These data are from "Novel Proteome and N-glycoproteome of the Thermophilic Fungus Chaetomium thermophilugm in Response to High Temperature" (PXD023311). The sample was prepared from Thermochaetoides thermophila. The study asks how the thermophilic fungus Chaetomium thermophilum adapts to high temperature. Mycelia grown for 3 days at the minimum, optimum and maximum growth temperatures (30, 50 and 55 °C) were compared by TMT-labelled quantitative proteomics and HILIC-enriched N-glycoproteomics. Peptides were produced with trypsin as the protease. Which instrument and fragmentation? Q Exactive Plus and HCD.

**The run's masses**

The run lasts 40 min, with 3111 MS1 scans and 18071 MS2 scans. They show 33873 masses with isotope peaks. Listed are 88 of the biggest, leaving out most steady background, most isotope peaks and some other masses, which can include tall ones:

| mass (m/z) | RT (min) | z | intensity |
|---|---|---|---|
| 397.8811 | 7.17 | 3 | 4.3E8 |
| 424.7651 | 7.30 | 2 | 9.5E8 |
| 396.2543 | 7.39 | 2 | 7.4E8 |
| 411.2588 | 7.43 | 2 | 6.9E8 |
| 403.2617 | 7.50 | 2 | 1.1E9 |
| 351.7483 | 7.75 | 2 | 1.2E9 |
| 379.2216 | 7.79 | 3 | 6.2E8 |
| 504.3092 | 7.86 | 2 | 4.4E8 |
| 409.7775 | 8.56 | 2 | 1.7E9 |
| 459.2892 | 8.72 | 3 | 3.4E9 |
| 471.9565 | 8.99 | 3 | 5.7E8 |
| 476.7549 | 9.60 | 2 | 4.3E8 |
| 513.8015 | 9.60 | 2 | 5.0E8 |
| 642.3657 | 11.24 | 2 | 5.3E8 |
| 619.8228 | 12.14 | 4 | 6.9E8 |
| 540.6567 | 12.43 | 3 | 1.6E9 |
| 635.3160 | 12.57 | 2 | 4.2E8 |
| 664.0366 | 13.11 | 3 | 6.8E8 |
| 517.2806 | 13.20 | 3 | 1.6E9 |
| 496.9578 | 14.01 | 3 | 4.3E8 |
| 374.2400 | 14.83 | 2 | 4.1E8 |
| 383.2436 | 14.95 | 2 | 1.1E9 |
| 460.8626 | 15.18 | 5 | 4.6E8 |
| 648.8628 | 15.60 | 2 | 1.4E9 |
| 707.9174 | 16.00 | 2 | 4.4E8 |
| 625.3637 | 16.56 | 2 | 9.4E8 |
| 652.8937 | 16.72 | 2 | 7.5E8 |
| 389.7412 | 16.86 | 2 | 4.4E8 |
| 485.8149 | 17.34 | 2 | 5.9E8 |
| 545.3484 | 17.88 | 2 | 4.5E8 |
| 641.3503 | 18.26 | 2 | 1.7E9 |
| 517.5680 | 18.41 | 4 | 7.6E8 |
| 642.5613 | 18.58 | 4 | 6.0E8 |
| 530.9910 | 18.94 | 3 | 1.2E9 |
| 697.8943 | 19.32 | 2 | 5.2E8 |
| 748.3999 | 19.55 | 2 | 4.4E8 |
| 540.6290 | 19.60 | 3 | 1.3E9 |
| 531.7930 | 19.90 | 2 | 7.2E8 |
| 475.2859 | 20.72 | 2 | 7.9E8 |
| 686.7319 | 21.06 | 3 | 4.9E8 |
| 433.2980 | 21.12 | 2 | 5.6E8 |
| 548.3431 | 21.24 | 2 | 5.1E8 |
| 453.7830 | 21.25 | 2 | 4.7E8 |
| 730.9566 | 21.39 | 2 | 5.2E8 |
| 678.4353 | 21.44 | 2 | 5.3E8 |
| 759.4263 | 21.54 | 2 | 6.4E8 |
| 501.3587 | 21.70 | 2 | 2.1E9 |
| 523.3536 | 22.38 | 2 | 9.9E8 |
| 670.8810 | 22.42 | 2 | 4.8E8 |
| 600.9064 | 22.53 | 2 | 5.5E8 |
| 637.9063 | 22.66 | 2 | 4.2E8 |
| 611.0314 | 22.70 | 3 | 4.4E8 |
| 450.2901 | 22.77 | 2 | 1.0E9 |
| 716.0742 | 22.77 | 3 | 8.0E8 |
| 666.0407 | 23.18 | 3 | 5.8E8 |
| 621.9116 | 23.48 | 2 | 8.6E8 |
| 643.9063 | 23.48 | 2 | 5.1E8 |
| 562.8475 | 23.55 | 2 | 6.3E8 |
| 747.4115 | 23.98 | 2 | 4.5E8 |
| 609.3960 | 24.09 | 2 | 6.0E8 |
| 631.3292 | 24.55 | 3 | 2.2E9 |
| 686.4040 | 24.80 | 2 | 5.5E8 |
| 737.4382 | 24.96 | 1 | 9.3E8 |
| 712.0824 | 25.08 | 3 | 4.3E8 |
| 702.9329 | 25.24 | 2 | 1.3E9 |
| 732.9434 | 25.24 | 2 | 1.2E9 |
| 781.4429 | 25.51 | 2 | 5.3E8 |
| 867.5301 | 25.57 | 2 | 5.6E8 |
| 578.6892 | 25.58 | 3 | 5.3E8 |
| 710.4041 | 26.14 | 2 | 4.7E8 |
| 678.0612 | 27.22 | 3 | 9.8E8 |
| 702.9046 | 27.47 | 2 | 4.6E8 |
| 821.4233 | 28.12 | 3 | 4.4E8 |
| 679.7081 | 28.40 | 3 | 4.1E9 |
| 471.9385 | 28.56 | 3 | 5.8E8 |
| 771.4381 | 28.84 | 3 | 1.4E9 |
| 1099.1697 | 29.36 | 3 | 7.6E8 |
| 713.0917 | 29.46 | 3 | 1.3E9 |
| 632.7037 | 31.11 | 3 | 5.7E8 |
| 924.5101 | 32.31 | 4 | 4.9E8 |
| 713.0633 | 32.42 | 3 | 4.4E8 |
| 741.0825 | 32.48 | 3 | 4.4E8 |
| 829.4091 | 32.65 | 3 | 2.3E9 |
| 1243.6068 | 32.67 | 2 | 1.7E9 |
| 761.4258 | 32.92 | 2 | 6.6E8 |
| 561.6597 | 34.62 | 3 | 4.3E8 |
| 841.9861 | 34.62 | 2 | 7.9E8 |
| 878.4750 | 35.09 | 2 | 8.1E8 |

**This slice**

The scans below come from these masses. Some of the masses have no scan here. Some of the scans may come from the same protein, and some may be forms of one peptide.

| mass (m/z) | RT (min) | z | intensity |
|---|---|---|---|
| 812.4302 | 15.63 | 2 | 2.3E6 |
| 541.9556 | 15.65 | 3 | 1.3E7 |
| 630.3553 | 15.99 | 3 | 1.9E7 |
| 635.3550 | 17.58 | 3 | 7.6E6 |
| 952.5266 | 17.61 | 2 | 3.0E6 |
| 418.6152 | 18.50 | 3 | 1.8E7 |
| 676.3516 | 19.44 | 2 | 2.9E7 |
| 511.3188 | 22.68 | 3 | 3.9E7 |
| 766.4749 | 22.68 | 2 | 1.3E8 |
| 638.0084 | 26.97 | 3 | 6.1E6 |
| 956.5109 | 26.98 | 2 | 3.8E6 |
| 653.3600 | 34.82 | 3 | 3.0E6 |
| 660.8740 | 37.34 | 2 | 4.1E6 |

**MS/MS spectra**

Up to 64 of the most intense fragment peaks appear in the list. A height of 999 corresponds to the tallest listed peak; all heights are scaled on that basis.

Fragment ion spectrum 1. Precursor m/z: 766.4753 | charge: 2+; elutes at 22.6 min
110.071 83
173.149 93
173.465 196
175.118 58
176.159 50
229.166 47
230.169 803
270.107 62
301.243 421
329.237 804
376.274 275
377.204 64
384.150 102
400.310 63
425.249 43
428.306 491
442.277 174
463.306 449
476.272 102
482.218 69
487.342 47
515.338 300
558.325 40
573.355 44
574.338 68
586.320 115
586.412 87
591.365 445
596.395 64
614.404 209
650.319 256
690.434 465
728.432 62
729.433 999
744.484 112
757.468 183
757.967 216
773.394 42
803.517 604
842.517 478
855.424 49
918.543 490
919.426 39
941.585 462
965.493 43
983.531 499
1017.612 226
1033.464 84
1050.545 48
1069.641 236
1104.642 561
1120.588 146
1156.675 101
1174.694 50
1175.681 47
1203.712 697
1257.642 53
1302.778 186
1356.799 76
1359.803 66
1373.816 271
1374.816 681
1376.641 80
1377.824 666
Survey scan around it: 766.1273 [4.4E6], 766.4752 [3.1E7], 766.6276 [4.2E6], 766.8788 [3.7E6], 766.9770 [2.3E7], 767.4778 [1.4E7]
Candidates, best first:
1) (tmt)-VVSVDIVQSK(tmt) (99%)
Assigned peaks: intact tag at 230.169, a1 at 301.243, b1 at 329.237, y1 at 376.274, a2 at 400.310, b2 at 428.306, y2 at 463.306, a3 at 487.342, b3 at 515.338, y3-H2O at 573.355, y3-NH3 at 574.338, a4 at 586.412, y3 at 591.365, b4-H2O at 596.395, b4 at 614.404, y4 at 690.434, b5 at 729.433, parent-H2O(2+) at 757.468, parent-NH3(2+) at 757.967, y5 at 803.517, b6 at 842.517, y6 at 918.543, b7 at 941.585, y7 at 1017.612, b8 at 1069.641, y8 at 1104.642, b9 at 1156.675, y9 at 1203.712

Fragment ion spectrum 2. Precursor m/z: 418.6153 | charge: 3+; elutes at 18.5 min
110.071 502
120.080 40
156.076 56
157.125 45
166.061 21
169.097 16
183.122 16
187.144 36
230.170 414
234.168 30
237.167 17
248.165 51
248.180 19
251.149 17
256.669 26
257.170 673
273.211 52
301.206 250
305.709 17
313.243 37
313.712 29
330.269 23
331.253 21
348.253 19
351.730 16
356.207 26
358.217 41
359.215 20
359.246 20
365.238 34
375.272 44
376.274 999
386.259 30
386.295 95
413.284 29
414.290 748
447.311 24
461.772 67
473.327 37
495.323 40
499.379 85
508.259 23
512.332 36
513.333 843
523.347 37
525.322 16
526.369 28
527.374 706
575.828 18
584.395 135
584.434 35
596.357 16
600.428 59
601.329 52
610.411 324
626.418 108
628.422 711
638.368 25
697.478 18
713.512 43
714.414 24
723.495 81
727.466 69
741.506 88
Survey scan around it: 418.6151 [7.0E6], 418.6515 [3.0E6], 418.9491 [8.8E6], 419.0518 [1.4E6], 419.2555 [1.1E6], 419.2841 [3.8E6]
Candidates, best first:
1) (tmt)-ALITIHK(tmt) (99%)
Assigned peaks: immonium H at 110.071, intact tag at 230.170, int IH at 251.149, y2(2+) at 257.170, a1 at 273.211, b1 at 301.206, y3(2+) at 313.712, y1-NH3 at 359.246, y1 at 376.274, a2 at 386.295, b2 at 414.290, y2-H2O at 495.323, a3 at 499.379, y2 at 513.333, b3 at 527.374, a4 at 600.428, b4-H2O at 610.411, y3 at 626.418, b4 at 628.422, a5 at 713.512, b5-H2O at 723.495, y4 at 727.466, b5 at 741.506

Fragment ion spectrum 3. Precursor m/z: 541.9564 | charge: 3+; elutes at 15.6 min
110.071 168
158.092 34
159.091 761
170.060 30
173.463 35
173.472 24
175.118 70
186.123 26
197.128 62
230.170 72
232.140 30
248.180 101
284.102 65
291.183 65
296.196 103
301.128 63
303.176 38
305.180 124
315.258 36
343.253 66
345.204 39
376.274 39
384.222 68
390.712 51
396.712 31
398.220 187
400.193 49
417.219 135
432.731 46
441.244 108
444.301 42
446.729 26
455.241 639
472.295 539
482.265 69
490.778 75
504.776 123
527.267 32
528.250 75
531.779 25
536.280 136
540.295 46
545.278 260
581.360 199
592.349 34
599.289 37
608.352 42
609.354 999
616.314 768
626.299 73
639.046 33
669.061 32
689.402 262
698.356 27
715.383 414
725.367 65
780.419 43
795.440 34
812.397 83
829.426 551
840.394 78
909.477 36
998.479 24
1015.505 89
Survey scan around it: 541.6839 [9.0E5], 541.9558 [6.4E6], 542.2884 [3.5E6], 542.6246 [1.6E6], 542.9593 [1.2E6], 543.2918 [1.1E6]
Candidates, best first:
1) (tmt)-IEHWNVAQNAGR (99%)
Assigned peaks: immonium H at 110.071, y1-NH3 at 158.092, immonium W at 159.091, y1 at 175.118, intact tag at 230.170, y2 at 232.140, int WN at 301.128, y3 at 303.176, b3(2+) at 305.180, a1 at 315.258, b1 at 343.253, b4(2+) at 398.220, y4-NH3 at 400.193, y4 at 417.219, a2 at 444.301, b5-NH3(2+) at 446.729, b5(2+) at 455.241, b2 at 472.295, b6(2+) at 504.776, y5-NH3 at 528.250, b7-NH3(2+) at 531.779, parent-NH3(3+) at 536.280, b7(2+) at 540.295, y5 at 545.278, a3 at 581.360, y6-NH3 at 599.289, b3 at 609.354, y6 at 616.314, y7-NH3 at 698.356, y7 at 715.383, b11(2+) at 725.367, b4 at 795.440, y8-NH3 at 812.397, y8 at 829.426, b5 at 909.477, y9-NH3 at 998.479, y9 at 1015.505

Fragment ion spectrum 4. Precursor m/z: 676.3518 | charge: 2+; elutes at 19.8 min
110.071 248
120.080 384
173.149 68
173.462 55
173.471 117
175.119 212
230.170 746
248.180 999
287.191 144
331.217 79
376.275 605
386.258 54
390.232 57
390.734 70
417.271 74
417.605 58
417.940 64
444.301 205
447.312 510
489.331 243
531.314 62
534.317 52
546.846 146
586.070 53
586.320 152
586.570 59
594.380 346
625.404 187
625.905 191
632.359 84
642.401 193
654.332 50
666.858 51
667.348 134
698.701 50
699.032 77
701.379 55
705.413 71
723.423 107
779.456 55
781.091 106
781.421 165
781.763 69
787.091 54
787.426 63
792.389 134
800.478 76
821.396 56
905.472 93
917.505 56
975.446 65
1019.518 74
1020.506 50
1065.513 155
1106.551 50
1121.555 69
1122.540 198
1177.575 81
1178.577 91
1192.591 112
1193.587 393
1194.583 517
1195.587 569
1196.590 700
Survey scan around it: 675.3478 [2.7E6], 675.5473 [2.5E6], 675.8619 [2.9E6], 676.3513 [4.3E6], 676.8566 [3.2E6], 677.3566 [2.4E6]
Candidates, best first:
1) (tmt)-GPFTC(cam)LNSAR (90%)
Assigned peaks: immonium F at 120.080, y1 at 175.119, intact tag at 230.170, b1 at 287.191, b3 at 531.314, b4 at 632.359, parent-H2O(2+) at 667.348, b5 at 792.389, y7 at 821.396, b6 at 905.472, b7 at 1019.518, y9 at 1065.513, b8 at 1106.551, b9 at 1177.575, b9 iso1 at 1178.577

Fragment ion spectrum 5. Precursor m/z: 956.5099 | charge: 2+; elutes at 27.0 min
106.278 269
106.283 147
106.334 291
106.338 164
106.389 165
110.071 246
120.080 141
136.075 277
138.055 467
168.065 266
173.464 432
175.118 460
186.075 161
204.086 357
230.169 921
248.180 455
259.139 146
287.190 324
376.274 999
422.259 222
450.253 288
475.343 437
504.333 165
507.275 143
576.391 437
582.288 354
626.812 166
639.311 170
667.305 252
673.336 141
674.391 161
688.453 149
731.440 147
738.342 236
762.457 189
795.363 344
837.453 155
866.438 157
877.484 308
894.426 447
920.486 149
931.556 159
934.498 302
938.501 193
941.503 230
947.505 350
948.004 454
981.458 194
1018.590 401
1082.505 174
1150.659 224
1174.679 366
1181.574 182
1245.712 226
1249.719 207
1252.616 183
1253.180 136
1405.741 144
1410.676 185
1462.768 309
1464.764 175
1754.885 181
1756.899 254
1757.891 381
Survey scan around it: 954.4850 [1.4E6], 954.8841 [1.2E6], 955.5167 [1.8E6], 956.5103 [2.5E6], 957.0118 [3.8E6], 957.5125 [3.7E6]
Candidates, best first:
1) (tmt)-GYGC(cam)AGVSTVASALITR (99%)
Assigned peaks: immonium Y at 136.075, y1 at 175.118, intact tag at 230.169, y2-NH3 at 259.139, b1 at 287.190, a2 at 422.259, b2 at 450.253, b3 at 507.275, a4 at 639.311, b4 at 667.305, y7 at 731.440, b5 at 738.342, b6 at 795.363, a7 at 866.438, b7 at 894.426, y9 at 931.556, parent-H2O(2+) at 947.505, parent-NH3(2+) at 948.004, b8 at 981.458, y10 at 1018.590, b9 at 1082.505, y12 at 1174.679, b10 at 1181.574, y13 at 1245.712, b11 at 1252.616, y14 at 1405.741, b13 at 1410.676, y15 at 1462.768

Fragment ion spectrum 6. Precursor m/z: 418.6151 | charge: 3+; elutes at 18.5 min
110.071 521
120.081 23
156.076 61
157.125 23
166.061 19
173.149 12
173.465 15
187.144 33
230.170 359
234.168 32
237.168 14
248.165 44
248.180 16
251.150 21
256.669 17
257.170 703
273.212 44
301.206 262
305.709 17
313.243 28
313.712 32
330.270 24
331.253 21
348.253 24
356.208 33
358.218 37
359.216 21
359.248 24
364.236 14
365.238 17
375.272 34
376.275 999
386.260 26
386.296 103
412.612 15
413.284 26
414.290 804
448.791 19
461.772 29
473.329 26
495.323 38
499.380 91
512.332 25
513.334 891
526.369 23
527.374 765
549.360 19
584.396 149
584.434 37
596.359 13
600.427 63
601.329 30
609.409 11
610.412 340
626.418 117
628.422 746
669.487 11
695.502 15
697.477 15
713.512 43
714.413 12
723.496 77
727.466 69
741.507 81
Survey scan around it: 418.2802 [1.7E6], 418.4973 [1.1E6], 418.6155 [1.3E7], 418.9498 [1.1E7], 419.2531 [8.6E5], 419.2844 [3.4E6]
The same precursor as scan 2 and at about the same time. Recurring here: scan 2's b4, b5, y1, y2, y2(2+), y3, y3(2+) and y4.
Candidates, best first:
1) (tmt)-ALITIHK(tmt) (99%)
Assigned peaks: immonium H at 110.071, intact tag at 230.170, int IH at 251.150, y2(2+) at 257.170, a1 at 273.212, b1 at 301.206, y3(2+) at 313.712, y1-NH3 at 359.248, y4(2+) at 364.236, y1 at 376.275, a2 at 386.296, parent-H2O(3+) at 412.612, b2 at 414.290, y2-H2O at 495.323, a3 at 499.380, y2 at 513.334, b3 at 527.374, a4 at 600.427, b4-H2O at 610.412, y3 at 626.418, b4 at 628.422, a5 at 713.512, b5-H2O at 723.496, y4 at 727.466, b5 at 741.507

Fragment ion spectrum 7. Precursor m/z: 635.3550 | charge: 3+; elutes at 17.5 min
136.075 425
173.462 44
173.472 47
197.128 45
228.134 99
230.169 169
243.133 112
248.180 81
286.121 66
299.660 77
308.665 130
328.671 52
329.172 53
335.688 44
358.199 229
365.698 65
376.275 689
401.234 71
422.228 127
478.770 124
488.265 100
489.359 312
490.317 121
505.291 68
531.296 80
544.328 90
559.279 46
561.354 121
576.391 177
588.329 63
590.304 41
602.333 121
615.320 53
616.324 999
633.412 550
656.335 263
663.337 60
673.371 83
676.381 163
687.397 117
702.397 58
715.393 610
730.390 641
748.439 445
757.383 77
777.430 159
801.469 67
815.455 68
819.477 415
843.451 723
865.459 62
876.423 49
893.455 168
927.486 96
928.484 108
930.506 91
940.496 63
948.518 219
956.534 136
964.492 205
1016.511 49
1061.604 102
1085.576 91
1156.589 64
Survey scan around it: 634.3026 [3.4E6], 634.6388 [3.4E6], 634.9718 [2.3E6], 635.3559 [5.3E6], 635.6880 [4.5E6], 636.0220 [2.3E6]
Candidates, best first:
1) (tmt)-GNSQVQLEADGSIK(tmt) (99%)
Assigned peaks: int QV at 228.134, intact tag at 230.169, int LE at 243.133, y1 at 376.275, b2 at 401.234, b3 at 488.265, y2 at 489.359, y3 at 576.391, a4 at 588.329, b4 at 616.324, y4 at 633.412, a5 at 687.397, b5 at 715.393, y5 at 748.439, y6-H2O at 801.469, a6 at 815.455, y6 at 819.477, b6 at 843.451, y7-H2O at 930.506, y7 at 948.518, b7 at 956.534, y8 at 1061.604, b8 at 1085.576

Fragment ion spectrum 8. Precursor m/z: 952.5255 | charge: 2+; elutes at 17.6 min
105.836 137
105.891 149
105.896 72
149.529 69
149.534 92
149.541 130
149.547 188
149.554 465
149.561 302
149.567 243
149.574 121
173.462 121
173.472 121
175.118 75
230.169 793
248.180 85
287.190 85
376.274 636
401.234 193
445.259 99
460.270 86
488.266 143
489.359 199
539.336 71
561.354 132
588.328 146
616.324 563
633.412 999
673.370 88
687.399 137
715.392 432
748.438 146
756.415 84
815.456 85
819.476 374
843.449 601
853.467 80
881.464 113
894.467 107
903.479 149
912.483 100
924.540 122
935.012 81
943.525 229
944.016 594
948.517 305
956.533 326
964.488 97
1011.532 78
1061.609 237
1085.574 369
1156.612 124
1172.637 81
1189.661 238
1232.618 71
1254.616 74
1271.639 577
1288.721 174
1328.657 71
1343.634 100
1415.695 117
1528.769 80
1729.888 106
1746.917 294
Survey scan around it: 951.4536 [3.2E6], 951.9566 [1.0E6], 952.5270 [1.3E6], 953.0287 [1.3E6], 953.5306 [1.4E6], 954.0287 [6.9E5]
Same neutral mass as scan 7, at another charge and at about the same time. The peaks in common include scan 7's b8, y1, y2, y4, y5, y6, y7 and y8.
Candidates, best first:
1) (tmt)-GNSQVQLEADGSIK(tmt) (99%)
Assigned peaks: intact tag at 230.169, b1 at 287.190, y1 at 376.274, b2 at 401.234, a3 at 460.270, b3 at 488.266, y2 at 489.359, a4 at 588.328, b4 at 616.324, y4 at 633.412, a5 at 687.399, b5 at 715.392, y5 at 748.438, a6 at 815.456, y6 at 819.476, b6 at 843.449, parent-H2O(2+) at 943.525, parent-NH3(2+) at 944.016, y7 at 948.517, b7 at 956.533, y8 at 1061.609, b8 at 1085.574, b9 at 1156.612, y9-NH3 at 1172.637, y9 at 1189.661, b10-NH3 at 1254.616, b10 at 1271.639, y10 at 1288.721, b11 at 1328.657, b12 at 1415.695, b13 at 1528.769

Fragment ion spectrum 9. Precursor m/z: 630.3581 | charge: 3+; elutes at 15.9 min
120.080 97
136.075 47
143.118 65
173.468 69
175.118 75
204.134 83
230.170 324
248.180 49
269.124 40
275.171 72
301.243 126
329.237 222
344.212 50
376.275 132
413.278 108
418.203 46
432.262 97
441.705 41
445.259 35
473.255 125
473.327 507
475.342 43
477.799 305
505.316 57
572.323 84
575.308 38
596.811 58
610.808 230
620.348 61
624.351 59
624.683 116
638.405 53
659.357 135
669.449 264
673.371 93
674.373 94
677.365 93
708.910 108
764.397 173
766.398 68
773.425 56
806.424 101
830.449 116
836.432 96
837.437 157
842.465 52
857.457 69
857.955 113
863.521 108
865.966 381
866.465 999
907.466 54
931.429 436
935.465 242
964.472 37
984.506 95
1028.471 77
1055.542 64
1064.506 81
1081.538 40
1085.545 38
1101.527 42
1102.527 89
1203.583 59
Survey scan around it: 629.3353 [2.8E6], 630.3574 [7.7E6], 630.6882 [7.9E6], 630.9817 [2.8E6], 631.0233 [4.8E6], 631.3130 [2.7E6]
Candidates, best first:
1) (tmt)-NEVSFEERPVPK(tmt) (90%)
Assigned peaks: immonium F at 120.080, intact tag at 230.170, b1 at 344.212, y1 at 376.275, y5(2+) at 413.278, a2 at 445.259, b2 at 473.255, y2 at 473.327, y6(2+) at 477.799, b3 at 572.323, b8(2+) at 610.808, parent-H2O(3+) at 624.351, parent-NH3(3+) at 624.683, b4 at 659.357, y4 at 669.449, y10(2+) at 708.910, y11(2+) at 773.425, b5 at 806.424, a6 at 907.466, b6 at 935.465, b7 at 1064.506, b8-NH3 at 1203.583

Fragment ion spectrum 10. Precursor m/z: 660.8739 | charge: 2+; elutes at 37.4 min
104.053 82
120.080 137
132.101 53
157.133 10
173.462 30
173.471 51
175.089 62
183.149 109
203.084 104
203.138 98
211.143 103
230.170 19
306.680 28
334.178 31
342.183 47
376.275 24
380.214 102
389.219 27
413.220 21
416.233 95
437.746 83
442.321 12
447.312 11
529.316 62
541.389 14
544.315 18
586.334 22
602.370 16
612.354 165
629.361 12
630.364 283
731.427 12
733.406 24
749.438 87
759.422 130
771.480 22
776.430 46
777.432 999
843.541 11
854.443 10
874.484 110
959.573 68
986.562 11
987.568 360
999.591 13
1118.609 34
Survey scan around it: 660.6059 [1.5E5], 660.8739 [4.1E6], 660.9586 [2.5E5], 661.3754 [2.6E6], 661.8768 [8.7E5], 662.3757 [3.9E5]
Candidates, best first:
1) (tmt)-ADITFPIMAL (99%)
Assigned peaks: immonium M at 104.053, immonium F at 120.080, y1 at 132.101, int MA-CO at 175.089, int PI-CO at 183.149, int MA at 203.084, y2 at 203.138, int PI at 211.143, intact tag at 230.170, y3 at 334.178, int PIM at 342.183, int PIMA at 413.220, b2 at 416.233, b3 at 529.316, y5 at 544.315, a4 at 602.370, b4-H2O at 612.354, b4 at 630.364, a5 at 749.438, b5-H2O at 759.422, b5 at 777.432, b6 at 874.484, a7 at 959.573, b7 at 987.568, b8 at 1118.609

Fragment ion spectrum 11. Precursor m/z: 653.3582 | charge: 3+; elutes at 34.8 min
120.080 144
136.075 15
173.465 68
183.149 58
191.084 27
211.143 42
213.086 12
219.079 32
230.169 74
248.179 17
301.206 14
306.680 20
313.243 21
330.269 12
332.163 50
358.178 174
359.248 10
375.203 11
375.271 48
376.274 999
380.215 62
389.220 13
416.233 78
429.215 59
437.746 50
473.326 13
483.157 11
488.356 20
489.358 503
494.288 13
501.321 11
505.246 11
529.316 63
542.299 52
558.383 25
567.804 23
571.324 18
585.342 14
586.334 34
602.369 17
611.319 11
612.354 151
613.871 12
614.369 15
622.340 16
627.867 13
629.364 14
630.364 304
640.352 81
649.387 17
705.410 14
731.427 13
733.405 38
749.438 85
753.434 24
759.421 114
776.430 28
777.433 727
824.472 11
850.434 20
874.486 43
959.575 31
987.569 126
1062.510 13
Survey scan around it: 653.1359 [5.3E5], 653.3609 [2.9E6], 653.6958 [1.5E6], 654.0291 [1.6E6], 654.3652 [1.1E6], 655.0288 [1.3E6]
Against scan 10, this peptide measures about 637.32 Da heavier. Shared peaks include scan 10's b2, b3, b4, b5, b6 and b7.
Candidates, best first:
1) (tmt)-ADITFPIM(ox)ALC(triox)LK(tmt) (90%)
Assigned peaks: immonium F at 120.080, int PI-CO at 183.149, int M(ox)A-CO at 191.084, int PI at 211.143, int M(ox)A at 219.079, intact tag at 230.169, b1 at 301.206, int IM(ox)A at 332.163, int PIM(ox) at 358.178, y1-NH3 at 359.248, y1 at 376.274, b2 at 416.233, int PIM(ox)A at 429.215, int M(ox)ALC(triox) at 483.157, y2 at 489.358, a3 at 501.321, int FPIM(ox) at 505.246, b3 at 529.316, int PIM(ox)AL at 542.299, a4 at 602.369, b4-H2O at 612.354, y3-H2O at 622.340, b4 at 630.364, y3 at 640.352, a5 at 749.438, y4 at 753.434, b5-H2O at 759.421, b5 at 777.433, y5 at 824.472, b6 at 874.486, a7 at 959.575, b7 at 987.569

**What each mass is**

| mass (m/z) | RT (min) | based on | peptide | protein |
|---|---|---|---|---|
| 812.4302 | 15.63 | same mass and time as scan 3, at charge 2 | (tmt)-IEHWNVAQNAGR | Putative 2 iron, 2 sulfur cluster binding protein (G0S9X8) |
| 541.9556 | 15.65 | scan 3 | (tmt)-IEHWNVAQNAGR | Putative 2 iron, 2 sulfur cluster binding protein (G0S9X8) |
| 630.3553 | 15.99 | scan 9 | (tmt)-NEVSFEERPVPK(tmt) | L-arabinitol 4-dehydrogenase (G0SHY8) |
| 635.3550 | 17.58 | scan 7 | (tmt)-GNSQVQLEADGSIK(tmt) | Putative 2 iron, 2 sulfur cluster binding protein (G0S9X8) |
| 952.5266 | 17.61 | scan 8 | (tmt)-GNSQVQLEADGSIK(tmt) | Putative 2 iron, 2 sulfur cluster binding protein (G0S9X8) |
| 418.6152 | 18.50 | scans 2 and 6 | (tmt)-ALITIHK(tmt) | Uncharacterized protein (G0S106) |
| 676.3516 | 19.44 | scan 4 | (tmt)-GPFTC(cam)LNSAR | glutaryl-CoA dehydrogenase (ETF) (G0S2B8) |
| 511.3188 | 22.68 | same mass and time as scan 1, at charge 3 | (tmt)-VVSVDIVQSK(tmt) | L-arabinitol 4-dehydrogenase (G0SHY8) |
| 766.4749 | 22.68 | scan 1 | (tmt)-VVSVDIVQSK(tmt) | L-arabinitol 4-dehydrogenase (G0SHY8) |
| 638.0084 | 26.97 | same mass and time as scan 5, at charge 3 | (tmt)-GYGC(cam)AGVSTVASALITR | glutaryl-CoA dehydrogenase (ETF) (G0S2B8) |
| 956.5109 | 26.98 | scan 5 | (tmt)-GYGC(cam)AGVSTVASALITR | glutaryl-CoA dehydrogenase (ETF) (G0S2B8) |
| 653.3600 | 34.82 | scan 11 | (tmt)-ADITFPIM(ox)ALC(triox)LK(tmt) | L-arabinitol 4-dehydrogenase (G0SHY8) |
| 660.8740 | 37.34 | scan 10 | (tmt)-ADITFPIMAL | L-arabinitol 4-dehydrogenase (G0SHY8) |

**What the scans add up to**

- Scans 1, 9, 10 and 11: 4 peptides of L-arabinitol 4-dehydrogenase (CTHT_0073860, G0SHY8, Chaetomium thermophilum). These scans cover residues 16-27, 199-208 and 279-291 of its 383 residues.
- Scans 3, 7 and 8: 2 peptides of Putative 2 iron, 2 sulfur cluster binding protein (CTHT_0047550, G0S9X8, Chaetomium thermophilum). These scans cover residues 376-389 and 425-436 of its 542 residues.
- Scans 4 and 5: 2 peptides of glutaryl-CoA dehydrogenase (ETF) (CTHT_0016680, G0S2B8, Chaetomium thermophilum). These scans cover residues 99-115 and 277-286 of its 428 residues.